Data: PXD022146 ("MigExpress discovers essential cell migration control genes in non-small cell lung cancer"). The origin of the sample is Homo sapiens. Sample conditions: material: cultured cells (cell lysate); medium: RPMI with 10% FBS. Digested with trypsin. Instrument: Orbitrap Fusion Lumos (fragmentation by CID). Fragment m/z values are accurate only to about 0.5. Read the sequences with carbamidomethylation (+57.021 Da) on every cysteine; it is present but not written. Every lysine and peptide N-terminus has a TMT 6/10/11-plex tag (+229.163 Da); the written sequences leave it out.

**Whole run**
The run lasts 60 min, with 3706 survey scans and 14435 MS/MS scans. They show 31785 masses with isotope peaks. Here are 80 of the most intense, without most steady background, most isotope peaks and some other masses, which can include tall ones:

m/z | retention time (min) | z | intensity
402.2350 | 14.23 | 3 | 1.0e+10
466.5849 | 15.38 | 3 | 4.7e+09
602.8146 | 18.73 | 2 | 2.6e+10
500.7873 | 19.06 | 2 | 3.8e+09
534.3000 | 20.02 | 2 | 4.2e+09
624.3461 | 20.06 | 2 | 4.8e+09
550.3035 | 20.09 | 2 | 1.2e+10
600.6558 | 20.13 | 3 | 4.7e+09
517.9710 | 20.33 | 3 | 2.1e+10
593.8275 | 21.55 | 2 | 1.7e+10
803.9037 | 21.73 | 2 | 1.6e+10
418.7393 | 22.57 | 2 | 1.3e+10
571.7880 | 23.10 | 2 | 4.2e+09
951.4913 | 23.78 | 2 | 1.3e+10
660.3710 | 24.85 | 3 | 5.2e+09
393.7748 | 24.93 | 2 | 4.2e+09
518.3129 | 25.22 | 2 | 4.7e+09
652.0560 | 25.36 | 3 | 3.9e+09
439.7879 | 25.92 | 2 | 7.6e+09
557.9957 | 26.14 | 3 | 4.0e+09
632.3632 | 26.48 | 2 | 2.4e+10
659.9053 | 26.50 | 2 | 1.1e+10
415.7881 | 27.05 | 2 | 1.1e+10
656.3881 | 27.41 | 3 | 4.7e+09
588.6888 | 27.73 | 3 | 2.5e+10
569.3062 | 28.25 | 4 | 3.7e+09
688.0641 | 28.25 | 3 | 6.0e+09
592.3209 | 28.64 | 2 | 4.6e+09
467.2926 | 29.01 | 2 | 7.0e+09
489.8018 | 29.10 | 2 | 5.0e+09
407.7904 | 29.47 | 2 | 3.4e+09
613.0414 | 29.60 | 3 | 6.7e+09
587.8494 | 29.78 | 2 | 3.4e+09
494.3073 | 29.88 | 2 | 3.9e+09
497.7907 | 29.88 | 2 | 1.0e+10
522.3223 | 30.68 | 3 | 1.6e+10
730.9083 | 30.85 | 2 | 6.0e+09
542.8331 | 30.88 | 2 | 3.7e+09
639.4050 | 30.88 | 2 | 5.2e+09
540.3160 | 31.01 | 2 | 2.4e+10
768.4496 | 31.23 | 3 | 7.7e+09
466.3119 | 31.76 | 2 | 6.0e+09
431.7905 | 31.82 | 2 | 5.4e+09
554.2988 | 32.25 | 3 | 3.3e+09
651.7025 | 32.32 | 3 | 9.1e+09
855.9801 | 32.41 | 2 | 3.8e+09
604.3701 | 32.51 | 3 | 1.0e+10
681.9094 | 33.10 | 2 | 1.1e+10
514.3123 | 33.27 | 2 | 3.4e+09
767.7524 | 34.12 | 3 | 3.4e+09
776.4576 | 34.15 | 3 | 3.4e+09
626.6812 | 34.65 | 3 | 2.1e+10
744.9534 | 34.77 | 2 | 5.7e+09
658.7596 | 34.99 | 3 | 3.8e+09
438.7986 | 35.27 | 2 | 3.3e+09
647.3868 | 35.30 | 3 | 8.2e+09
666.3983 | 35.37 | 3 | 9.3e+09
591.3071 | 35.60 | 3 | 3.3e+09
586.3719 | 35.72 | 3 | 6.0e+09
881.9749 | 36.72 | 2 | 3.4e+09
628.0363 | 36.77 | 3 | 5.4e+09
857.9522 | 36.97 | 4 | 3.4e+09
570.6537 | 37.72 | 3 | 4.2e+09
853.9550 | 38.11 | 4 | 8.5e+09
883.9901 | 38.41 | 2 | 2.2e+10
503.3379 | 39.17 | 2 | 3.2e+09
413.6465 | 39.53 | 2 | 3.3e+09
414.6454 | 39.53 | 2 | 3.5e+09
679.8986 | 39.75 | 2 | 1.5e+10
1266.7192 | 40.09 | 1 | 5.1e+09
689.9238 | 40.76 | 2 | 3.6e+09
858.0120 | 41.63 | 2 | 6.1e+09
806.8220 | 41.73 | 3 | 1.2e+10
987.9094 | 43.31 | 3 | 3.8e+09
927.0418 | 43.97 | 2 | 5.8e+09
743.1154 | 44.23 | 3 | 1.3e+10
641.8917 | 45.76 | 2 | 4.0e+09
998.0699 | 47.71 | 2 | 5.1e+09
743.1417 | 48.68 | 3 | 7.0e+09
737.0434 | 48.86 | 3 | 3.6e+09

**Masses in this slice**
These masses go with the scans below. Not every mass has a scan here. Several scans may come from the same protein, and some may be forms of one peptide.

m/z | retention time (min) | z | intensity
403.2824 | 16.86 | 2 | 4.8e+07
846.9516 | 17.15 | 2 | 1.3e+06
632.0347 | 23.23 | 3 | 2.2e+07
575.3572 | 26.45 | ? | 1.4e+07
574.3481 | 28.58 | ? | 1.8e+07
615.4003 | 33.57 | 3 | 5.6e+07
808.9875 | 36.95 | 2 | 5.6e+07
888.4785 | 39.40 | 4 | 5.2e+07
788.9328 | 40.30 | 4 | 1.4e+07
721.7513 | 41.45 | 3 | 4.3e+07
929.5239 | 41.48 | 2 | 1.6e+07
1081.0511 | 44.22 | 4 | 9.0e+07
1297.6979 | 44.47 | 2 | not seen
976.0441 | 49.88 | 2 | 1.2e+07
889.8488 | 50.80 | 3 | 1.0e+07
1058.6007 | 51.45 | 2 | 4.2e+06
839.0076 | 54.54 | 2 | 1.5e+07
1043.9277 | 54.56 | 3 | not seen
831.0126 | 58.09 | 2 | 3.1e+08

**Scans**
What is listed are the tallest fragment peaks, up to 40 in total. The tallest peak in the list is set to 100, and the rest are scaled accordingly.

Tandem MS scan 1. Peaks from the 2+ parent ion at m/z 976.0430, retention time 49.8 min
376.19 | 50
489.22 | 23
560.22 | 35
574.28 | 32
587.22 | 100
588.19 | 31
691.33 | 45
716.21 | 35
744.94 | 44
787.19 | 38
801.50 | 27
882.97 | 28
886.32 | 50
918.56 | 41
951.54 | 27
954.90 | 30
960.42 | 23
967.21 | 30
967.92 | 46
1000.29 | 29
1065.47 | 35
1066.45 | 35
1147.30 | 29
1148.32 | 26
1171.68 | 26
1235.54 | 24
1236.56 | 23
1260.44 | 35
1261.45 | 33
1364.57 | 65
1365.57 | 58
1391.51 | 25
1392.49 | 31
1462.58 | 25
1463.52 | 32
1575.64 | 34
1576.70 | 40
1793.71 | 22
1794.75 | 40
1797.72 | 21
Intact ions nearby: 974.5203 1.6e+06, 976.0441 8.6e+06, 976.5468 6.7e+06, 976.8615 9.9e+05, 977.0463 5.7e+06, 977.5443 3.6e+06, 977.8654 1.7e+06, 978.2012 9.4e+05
Peak assignments: 376.19 y1 | 489.22 y2 | 560.22 y3 | 691.33 y4 | 951.54 y6 | 1065.47 y7 | 1235.54 y9 | 1364.57 y10 | 587.22 b4 | 716.21 b5 | 787.19 b6 | 886.32 b7 | 1000.29 b8 | 1147.30 b9 | 1260.44 b10 | 1391.51 b11 | 1462.58 b12 | 1575.64 b13 | 967.21 prec-H2O²⁺ | 967.92 prec-NH3²⁺ | 588.19 b4 isotope | 1148.32 b9 isotope | 1236.56 y9 isotope | 1261.45 b10 isotope | 1365.57 y10 isotope | 1576.70 b13 isotope
Candidate: NAGDEAVNFIMAIK, very high, 99%
Source protein: 1,25-dihydroxyvitamin D(3) 24-hydroxylase, mitochondrial (CYP24A1, Q07973)

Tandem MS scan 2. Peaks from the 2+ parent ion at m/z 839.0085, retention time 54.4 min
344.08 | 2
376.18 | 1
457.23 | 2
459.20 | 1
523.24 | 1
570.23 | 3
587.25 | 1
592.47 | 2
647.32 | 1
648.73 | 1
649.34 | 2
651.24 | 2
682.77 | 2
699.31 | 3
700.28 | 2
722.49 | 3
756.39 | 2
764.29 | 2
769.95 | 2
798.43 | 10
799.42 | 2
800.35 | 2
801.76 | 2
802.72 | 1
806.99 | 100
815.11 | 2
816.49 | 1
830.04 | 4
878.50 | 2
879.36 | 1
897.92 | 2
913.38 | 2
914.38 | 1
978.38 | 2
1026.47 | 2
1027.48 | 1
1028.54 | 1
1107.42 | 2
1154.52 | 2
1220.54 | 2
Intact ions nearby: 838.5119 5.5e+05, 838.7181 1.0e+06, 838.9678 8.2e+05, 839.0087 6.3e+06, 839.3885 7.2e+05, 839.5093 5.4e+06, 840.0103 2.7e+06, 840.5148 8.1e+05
Peak assignments: 651.24 y3 | 764.29 y4 | 978.38 y6 | 1220.54 y8 | 570.23 b3 | 699.31 b4 | 913.38 b6 | 1026.47 b7 | 1154.52 b8 | 830.04 prec-H2O²⁺ | 700.28 b4 isotope | 914.38 b6 isotope | 1027.48 b7 isotope
Candidate: NILETLLQM(+15.99)K, very high, 99%
Source protein: Small ribosomal subunit protein mS35 (MRPS35, P82673)

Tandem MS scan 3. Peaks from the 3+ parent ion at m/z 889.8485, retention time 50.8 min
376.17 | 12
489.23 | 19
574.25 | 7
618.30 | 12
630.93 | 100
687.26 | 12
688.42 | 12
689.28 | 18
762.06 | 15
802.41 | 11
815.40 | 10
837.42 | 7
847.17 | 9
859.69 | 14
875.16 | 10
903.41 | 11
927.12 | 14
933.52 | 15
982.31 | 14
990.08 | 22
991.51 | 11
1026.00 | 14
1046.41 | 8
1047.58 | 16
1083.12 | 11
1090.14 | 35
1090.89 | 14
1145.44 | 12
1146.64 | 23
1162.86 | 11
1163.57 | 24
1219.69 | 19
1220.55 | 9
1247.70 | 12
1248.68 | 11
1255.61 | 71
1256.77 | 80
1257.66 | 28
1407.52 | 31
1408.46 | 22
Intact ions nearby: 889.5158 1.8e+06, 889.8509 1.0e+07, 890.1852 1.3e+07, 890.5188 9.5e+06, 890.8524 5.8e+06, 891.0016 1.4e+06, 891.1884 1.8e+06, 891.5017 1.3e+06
Peak assignments: 376.17 y1 | 489.23 y2 | 618.30 y3 | 689.28 y4 | 802.41 y5 | 903.41 y6 | 630.93 y7²⁺ | 762.06 y9²⁺ | 847.17 y11²⁺ | 927.12 y12²⁺ | 991.51 y13²⁺ | 1047.58 y14²⁺ | 1083.12 y15²⁺ | 1163.57 y16²⁺ | 574.25 b3 | 687.26 b4 | 815.40 b5 | 1046.41 b7 | 1145.44 b8 | 1407.52 b10 | 933.52 b12²⁺ | 990.08 b13²⁺ | 1026.00 b14²⁺ | 1090.14 b15²⁺ | 1146.64 b16²⁺ | 1408.46 b10 isotope
Candidate: LCALQCAVFDKTLAELK, very high, 99%
Source protein: Activating transcription factor 7-interacting protein 1 (ATF7IP, Q6VMQ6)

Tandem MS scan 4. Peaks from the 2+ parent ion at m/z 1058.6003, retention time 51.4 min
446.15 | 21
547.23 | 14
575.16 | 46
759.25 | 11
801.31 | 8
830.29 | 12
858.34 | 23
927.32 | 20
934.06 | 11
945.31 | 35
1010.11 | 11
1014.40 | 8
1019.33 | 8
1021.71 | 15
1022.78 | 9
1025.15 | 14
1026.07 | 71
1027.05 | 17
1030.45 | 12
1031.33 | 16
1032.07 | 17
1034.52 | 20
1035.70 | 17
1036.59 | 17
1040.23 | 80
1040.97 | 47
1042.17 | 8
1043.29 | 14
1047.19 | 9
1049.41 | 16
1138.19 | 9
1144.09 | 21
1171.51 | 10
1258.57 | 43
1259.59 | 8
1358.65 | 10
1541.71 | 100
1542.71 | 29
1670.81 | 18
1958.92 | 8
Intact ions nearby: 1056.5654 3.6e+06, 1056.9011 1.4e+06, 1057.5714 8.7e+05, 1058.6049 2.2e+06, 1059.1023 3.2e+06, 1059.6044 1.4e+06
Peak assignments: 1171.51 y10 | 1258.57 y11 | 1541.71 y14 | 1670.81 y15 | 446.15 b2 | 575.16 b3 | 759.25 b5 | 858.34 b6 | 945.31 b7 | 927.32 b7-H2O | 547.23 a3 | 830.29 a6 | 1030.45 a8 | 1049.41 prec-H2O²⁺ | 1259.59 y11 isotope | 1542.71 y14 isotope
Candidate: SEEPSVSIPFLQTALLR, high, 90%
Source protein: Centrosomal protein of 170 kDa (CEP170, Q5SW79)

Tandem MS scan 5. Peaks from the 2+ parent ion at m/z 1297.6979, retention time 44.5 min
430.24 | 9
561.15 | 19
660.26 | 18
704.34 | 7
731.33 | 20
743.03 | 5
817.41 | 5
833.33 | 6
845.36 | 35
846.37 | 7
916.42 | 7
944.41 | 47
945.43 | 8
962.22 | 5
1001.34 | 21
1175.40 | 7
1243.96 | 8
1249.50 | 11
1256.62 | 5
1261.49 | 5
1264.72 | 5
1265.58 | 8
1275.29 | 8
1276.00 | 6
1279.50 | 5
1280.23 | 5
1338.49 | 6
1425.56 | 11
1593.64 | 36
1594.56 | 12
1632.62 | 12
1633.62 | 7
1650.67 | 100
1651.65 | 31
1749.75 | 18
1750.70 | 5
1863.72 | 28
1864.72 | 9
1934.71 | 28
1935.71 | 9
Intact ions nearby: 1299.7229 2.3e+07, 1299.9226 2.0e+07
Peak assignments: 704.34 y6 | 833.33 y7 | 962.22 y8 | 1175.40 y10 | 1338.49 y11 | 1425.56 y12 | 1593.64 y14 | 1650.67 y15 | 1749.75 y16 | 1863.72 y17 | 1934.71 y18 | 430.24 b2 | 561.15 b3 | 660.26 b4 | 731.33 b5 | 845.36 b6 | 944.41 b7 | 1001.34 b8 | 1256.62 b11 | 817.41 a6 | 916.42 a7 | 1632.62 b14 or y15-H2O | 846.37 b6 isotope | 1594.56 y14 isotope | 1651.65 y15 isotope | 1750.70 y16 isotope | 1864.72 y17 isotope | 1935.71 y18 isotope
Candidate: TVMVANVGPASYNVEETLTTLR, very high, 99%
Source protein: Kinesin-like protein KIF3B (KIF3B, O15066)

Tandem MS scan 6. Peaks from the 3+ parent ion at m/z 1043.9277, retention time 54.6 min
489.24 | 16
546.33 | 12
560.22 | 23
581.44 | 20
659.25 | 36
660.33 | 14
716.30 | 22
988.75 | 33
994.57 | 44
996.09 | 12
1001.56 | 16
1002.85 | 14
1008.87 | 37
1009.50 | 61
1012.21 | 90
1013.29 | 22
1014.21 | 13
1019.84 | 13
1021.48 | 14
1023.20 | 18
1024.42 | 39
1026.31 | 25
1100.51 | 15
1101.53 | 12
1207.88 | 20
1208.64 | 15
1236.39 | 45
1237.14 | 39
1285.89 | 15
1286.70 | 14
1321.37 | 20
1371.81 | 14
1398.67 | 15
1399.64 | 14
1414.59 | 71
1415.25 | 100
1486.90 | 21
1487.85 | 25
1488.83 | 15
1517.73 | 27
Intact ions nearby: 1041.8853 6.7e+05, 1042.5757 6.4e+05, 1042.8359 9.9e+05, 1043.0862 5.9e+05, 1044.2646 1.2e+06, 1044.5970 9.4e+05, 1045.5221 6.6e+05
Peak assignments: 1001.56 y6 | 1100.51 y7 | 1398.67 y10 | 1207.88 y20²⁺ | 1236.39 y21²⁺ | 1285.89 y22²⁺ | 1321.37 y23²⁺ | 489.24 b2 | 560.22 b3 | 659.25 b4 | 716.30 b5 | 581.44 b10²⁺ | 1414.59 b23²⁺ | 660.33 b4 isotope | 1101.53 y7 isotope | 1399.64 y10 isotope
Candidate: CVAVGPGGYAVVVCIGQIVLLKDQR, high, 90%
Source protein: WD repeat-containing protein 1 (WDR1, O75083)

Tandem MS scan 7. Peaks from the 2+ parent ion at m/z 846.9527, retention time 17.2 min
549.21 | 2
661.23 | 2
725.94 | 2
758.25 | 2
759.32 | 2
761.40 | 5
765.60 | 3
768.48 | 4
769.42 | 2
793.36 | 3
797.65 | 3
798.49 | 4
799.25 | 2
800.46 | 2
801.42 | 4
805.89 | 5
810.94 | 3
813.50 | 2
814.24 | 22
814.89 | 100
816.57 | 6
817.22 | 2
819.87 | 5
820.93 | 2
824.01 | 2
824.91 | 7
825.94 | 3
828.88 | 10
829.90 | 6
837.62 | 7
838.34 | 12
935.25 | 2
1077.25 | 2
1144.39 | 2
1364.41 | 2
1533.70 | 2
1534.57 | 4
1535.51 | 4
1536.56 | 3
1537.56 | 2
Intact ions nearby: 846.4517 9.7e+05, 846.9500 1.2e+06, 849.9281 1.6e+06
Peak assignments: 765.60 y4 | 661.23 b4 | 798.49 b5 | 837.62 prec-H2O²⁺ | 838.34 prec-NH3²⁺
Candidate: TMAQHEELM(+15.99)K isolated at M+1, low, 40%
Source protein: Nucleoprotein TPR (TPR, P12270), if the peptide is right

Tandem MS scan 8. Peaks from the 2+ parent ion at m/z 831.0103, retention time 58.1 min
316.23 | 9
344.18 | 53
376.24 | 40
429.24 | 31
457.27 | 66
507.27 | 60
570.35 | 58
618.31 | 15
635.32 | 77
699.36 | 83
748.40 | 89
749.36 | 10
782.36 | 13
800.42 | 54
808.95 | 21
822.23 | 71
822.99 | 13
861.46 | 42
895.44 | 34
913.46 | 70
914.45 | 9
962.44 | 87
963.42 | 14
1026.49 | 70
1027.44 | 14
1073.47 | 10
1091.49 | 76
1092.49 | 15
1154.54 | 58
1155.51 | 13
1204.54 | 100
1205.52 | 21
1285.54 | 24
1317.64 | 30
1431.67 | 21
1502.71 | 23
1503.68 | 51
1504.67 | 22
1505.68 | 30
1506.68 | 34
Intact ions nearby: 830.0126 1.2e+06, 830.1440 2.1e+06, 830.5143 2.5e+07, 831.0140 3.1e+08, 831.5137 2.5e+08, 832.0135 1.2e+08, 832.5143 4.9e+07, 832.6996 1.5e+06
Relative to scan 2, this peptide measures about 16.00 Da lighter. The peaks in common include scan 2's b3, b4, b6, b7 and b8. Shifted by that mass: scan 2's y3 to 635.32, y4 to 748.40, y6 to 962.44, y8 to 1204.54.
Peak assignments: 376.24 y1 | 507.27 y2 | 635.32 y3 | 748.40 y4 | 861.46 y5 | 962.44 y6 | 1091.49 y7 | 1204.54 y8 | 1317.64 y9 | 344.18 b1 | 457.27 b2 | 570.35 b3 | 699.36 b4 | 800.42 b5 | 913.46 b6 | 1026.49 b7 | 1154.54 b8 | 1285.54 b9 | 618.31 y3-NH3 | 1073.47 y7-H2O | 782.36 b5-H2O | 895.44 b6-H2O | 316.23 a1 | 429.24 a2 | 822.23 prec-H2O²⁺ | 749.36 y4 isotope | 914.45 b6 isotope | 963.42 y6 isotope | 1027.44 b7 isotope | 1092.49 y7 isotope | 1155.51 b8 isotope | 1205.52 y8 isotope
Candidate: NILETLLQMK, very high, 99%
Source protein: Small ribosomal subunit protein mS35 (MRPS35, P82673)

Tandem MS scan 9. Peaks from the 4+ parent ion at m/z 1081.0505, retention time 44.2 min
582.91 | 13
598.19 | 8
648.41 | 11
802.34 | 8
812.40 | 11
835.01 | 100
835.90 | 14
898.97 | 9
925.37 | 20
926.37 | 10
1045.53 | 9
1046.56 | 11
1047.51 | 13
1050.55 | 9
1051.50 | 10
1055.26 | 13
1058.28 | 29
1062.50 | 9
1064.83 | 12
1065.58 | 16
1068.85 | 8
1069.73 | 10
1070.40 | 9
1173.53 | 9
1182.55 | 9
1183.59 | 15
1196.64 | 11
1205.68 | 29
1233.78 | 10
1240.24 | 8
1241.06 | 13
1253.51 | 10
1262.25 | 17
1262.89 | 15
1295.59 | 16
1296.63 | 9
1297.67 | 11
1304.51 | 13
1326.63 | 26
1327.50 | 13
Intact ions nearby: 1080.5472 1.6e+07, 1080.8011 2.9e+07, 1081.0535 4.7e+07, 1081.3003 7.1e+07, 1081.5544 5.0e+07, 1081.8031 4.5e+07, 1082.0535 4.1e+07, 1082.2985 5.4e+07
Peak assignments: -
Candidate: no peptide assigned

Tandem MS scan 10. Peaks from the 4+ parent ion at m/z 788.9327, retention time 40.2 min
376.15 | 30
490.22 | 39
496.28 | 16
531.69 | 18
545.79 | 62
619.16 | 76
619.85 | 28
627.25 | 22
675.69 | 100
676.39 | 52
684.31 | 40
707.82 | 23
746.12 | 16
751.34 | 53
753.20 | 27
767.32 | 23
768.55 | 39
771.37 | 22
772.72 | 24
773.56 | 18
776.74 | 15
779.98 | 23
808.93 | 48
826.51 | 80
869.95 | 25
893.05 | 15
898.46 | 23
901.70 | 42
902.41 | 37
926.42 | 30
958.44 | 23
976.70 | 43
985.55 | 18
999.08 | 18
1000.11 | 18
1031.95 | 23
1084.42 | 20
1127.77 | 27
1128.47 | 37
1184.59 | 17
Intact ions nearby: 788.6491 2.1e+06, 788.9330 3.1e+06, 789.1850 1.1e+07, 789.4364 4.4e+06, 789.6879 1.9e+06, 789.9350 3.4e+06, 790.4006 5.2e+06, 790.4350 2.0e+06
Peak assignments: 376.15 y1 | 490.22 y2 | 627.25 y3 | 684.31 y4 | 898.46 y6 | 1084.42 y8 | 707.82 y12²⁺ | 751.34 y13²⁺ | 808.93 y14²⁺ | 901.70 y15²⁺ | 958.44 y16²⁺ | 1031.95 y17²⁺ | 496.28 b5²⁺ | 545.79 b6²⁺ | 619.16 b7²⁺ | 676.39 b8²⁺ | 826.51 b10²⁺ | 869.95 b11²⁺ | 985.55 b14²⁺ | 1128.47 b17²⁺ | 1184.59 b18²⁺ | 767.32 y5-H2O | 893.05 y15-H2O²⁺
Candidate: EKFGAVFLWDSGSSVGEITGHNK, very high, 99%
Source protein: WD repeat-containing protein 1 (WDR1, O75083)

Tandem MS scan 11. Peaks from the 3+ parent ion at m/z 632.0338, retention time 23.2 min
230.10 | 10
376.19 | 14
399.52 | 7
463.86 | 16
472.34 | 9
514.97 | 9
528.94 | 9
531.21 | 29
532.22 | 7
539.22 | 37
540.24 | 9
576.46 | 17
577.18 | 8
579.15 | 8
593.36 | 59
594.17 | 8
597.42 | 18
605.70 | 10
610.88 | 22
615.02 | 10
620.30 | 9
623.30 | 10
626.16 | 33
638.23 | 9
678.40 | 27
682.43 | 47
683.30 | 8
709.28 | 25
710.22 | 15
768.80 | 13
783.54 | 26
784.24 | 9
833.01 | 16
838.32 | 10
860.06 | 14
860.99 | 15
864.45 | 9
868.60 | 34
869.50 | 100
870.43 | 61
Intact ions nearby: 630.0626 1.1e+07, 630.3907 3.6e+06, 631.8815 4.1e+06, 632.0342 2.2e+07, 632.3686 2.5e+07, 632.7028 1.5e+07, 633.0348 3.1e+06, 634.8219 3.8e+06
Peak assignments: 376.19 y1 | 539.22 y2 | 638.23 y3 | 709.28 y4 | 838.32 y5 | 682.43 y9²⁺ | 783.54 y11²⁺ | 531.21 b3 | 472.34 b6²⁺ | 528.94 b7²⁺ | 593.36 b8²⁺ | 678.40 b10²⁺ | 626.16 prec-H2O³⁺ | 532.22 b3 isotope | 710.22 y4 isotope
Candidate: VSDRQQLEAVYK, very high, 99%
Source protein: Activating transcription factor 7-interacting protein 1 (ATF7IP, Q6VMQ6)

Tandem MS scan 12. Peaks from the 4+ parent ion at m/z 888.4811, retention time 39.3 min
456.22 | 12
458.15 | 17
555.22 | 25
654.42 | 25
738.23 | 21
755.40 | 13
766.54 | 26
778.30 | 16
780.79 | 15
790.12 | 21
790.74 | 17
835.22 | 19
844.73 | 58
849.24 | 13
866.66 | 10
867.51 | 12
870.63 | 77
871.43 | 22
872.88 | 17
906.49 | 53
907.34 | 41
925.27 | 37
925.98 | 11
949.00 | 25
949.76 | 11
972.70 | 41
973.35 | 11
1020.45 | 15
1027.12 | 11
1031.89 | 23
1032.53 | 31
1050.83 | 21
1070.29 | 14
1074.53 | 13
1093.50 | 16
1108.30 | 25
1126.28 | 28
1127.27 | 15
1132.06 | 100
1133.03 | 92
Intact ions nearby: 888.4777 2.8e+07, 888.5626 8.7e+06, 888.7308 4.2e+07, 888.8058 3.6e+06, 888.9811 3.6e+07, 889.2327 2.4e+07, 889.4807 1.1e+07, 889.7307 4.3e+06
Peak assignments: 778.30 y8 | 1020.45 y10 | 870.63 y14²⁺ | 738.23 y16³⁺ | 1031.89 y24³⁺ | 1070.29 y25³⁺ | 458.15 b2 | 906.49 b12²⁺ | 766.54 b14³⁺ | 790.12 b15³⁺ | 844.73 b16³⁺ | 925.27 b18³⁺ | 949.00 b19³⁺ | 972.70 b20³⁺ | 1027.12 b21³⁺ | 1126.28 b25³⁺ | 456.22 y5-NH3
Candidate: LDGALCSYTEKDKQAYLEAAYAAGVR, very high, 99%
Source protein: Uridine phosphorylase 1 (UPP1, Q16831)

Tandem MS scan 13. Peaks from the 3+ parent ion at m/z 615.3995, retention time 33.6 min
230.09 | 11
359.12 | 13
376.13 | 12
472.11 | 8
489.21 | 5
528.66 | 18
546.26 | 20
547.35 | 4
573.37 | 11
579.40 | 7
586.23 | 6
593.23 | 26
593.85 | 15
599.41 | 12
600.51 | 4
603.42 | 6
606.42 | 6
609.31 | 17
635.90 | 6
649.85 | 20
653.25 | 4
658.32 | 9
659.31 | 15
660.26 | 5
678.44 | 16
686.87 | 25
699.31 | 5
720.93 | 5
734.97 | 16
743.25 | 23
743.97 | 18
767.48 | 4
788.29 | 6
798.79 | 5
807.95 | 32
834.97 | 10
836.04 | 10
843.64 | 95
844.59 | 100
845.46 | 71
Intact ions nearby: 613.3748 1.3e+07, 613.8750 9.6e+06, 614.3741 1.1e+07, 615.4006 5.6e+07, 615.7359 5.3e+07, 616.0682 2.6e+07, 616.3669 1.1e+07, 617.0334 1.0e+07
Peak assignments: 376.13 y1 | 489.21 y2 | 546.26 y3 | 659.31 y4 | 788.29 y5 | 573.37 y6²⁺ | 658.32 y8²⁺ | 686.87 y9²⁺ | 743.25 y10²⁺ | 359.12 b1 | 472.11 b2 | 586.23 b4 | 699.31 b5 | 528.66 b6²⁺ | 593.23 b7²⁺ | 678.44 b9²⁺ | 734.97 b10²⁺ | 609.31 prec-H2O³⁺ | 547.35 y3 isotope | 660.26 y4 isotope
Candidate: EIGGIKELGIK, very high, 99%
Source protein: Zinc finger FYVE domain-containing protein 16 (ZFYVE16, Q7Z3T8)

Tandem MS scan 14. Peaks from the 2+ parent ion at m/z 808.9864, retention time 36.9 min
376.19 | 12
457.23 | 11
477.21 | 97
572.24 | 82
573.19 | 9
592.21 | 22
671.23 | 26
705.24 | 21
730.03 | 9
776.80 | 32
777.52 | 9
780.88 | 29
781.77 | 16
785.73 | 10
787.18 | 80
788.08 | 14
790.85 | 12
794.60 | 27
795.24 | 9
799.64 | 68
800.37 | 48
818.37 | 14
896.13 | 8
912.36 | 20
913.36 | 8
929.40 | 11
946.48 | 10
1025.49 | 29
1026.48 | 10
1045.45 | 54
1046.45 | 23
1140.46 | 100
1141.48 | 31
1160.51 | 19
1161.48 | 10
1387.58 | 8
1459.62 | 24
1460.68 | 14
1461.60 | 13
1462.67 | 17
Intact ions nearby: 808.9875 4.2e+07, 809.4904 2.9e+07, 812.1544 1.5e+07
Peak assignments: 376.19 y1 | 477.21 y2 | 592.21 y3 | 705.24 y4 | 818.37 y5 | 946.48 y6 | 1045.45 y7 | 1160.51 y8 | 457.23 b2 | 572.24 b3 | 671.23 b4 | 912.36 b6 | 1025.49 b7 | 1140.46 b8 | 929.40 y6-NH3 | 799.64 prec-H2O²⁺ | 573.19 b3 isotope | 913.36 b6 isotope | 1026.48 b7 isotope | 1046.45 y7 isotope | 1141.48 b8 isotope | 1161.48 y8 isotope
Candidate: NLDVQLLDTK, very high, 99%
Source protein: Nucleoprotein TPR (TPR, P12270)

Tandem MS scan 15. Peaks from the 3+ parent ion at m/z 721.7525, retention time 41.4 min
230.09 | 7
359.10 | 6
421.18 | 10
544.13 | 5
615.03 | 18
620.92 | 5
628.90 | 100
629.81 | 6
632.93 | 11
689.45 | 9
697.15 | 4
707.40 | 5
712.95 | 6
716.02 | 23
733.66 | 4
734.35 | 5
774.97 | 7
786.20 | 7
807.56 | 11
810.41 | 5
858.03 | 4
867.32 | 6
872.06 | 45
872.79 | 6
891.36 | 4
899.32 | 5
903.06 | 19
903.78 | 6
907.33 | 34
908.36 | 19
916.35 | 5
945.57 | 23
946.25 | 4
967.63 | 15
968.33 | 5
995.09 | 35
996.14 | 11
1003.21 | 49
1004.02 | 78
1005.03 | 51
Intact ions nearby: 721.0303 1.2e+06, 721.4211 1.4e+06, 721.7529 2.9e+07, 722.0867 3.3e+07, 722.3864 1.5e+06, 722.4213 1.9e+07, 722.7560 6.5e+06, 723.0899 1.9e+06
Peak assignments: 421.18 y3 | 697.15 y5 | 907.33 y7 | 632.93 y8²⁺ | 689.45 y9²⁺ | 774.97 y11²⁺ | 867.32 y13²⁺ | 903.06 y14²⁺ | 359.10 b1 | 544.13 b3 | 615.03 b4 | 786.20 b6 | 899.32 b7 | 628.90 b8²⁺ | 733.66 b10²⁺ | 807.56 b11²⁺ | 872.06 b12²⁺ | 945.57 b13²⁺ | 995.09 b14²⁺ | 716.02 prec-H2O³⁺ | 908.36 y7 isotope
Candidate: EANAGNLKPLFEFVR, very high, 99%
Source protein: Elongator complex protein 6 (ELP6, Q0PNE2)

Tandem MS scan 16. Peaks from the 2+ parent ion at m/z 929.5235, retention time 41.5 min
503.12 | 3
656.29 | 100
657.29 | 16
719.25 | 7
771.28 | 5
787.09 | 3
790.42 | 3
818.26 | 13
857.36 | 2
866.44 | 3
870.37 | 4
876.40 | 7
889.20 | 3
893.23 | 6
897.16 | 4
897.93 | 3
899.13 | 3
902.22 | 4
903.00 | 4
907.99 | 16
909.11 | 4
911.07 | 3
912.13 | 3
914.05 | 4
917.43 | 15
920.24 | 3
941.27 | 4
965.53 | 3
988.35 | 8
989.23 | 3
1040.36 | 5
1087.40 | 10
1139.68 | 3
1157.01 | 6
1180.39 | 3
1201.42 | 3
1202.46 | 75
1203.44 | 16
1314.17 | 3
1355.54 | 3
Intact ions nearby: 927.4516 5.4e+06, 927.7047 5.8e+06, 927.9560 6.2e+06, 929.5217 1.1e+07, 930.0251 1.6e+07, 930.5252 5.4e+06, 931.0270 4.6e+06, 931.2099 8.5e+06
Peak assignments: 656.29 y6 | 771.28 y7 | 870.37 y8 | 1040.36 y10 | 1355.54 y13 | 503.12 b2 | 719.25 b4 | 818.26 b5 | 917.43 b6 | 988.35 b7 | 1087.40 b8 | 1202.46 b9 | 790.42 a5 | 657.29 y6 isotope | 989.23 b7 isotope | 1203.44 b9 isotope
Candidate: CLSEVVAVDPSILAR, very high, 99%
Source protein: Nipped-B-like protein (NIPBL, Q6KC79)

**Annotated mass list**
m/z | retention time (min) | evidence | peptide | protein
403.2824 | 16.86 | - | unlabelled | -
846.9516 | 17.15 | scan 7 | TMAQHEELM(+15.99)K isolated at M+1 (only a guess) | TPR, if the peptide is right
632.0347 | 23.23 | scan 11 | VSDRQQLEAVYK | ATF7IP
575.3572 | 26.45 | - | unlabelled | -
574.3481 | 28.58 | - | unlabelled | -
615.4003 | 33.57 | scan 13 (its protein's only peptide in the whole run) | EIGGIKELGIK | ZFYVE16 (rests on one peptide)
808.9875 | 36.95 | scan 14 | NLDVQLLDTK | TPR
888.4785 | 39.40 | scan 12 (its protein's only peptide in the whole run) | LDGALCSYTEKDKQAYLEAAYAAGVR | UPP1 (rests on one peptide)
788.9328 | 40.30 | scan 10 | EKFGAVFLWDSGSSVGEITGHNK | WDR1
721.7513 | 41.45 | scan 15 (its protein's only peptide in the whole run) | EANAGNLKPLFEFVR | ELP6 (rests on one peptide)
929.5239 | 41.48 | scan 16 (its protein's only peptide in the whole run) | CLSEVVAVDPSILAR | NIPBL (rests on one peptide)
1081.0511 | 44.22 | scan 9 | unlabelled | -
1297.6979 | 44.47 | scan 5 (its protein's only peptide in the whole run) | TVMVANVGPASYNVEETLTTLR | KIF3B (rests on one peptide)
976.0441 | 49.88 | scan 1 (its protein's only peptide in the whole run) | NAGDEAVNFIMAIK | CYP24A1 (rests on one peptide)
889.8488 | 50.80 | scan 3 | LCALQCAVFDKTLAELK | ATF7IP
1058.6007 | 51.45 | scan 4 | SEEPSVSIPFLQTALLR | CEP170
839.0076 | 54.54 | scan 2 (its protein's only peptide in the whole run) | NILETLLQM(+15.99)K | MRPS35 (rests on one peptide)
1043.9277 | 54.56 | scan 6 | CVAVGPGGYAVVVCIGQIVLLKDQR | WDR1
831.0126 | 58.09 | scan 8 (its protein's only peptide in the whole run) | NILETLLQMK | MRPS35 (rests on one peptide)

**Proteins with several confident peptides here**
- Scans 3 and 11: 2 peptides of Activating transcription factor 7-interacting protein 1 (ATF7IP, Q6VMQ6). These scans cover residues 20-31 and 607-623 of its 1270 residues.
- Scans 6 and 10: 2 peptides of WD repeat-containing protein 1 (WDR1, O75083). These scans cover residues 125-147 and 412-436 of its 606 residues.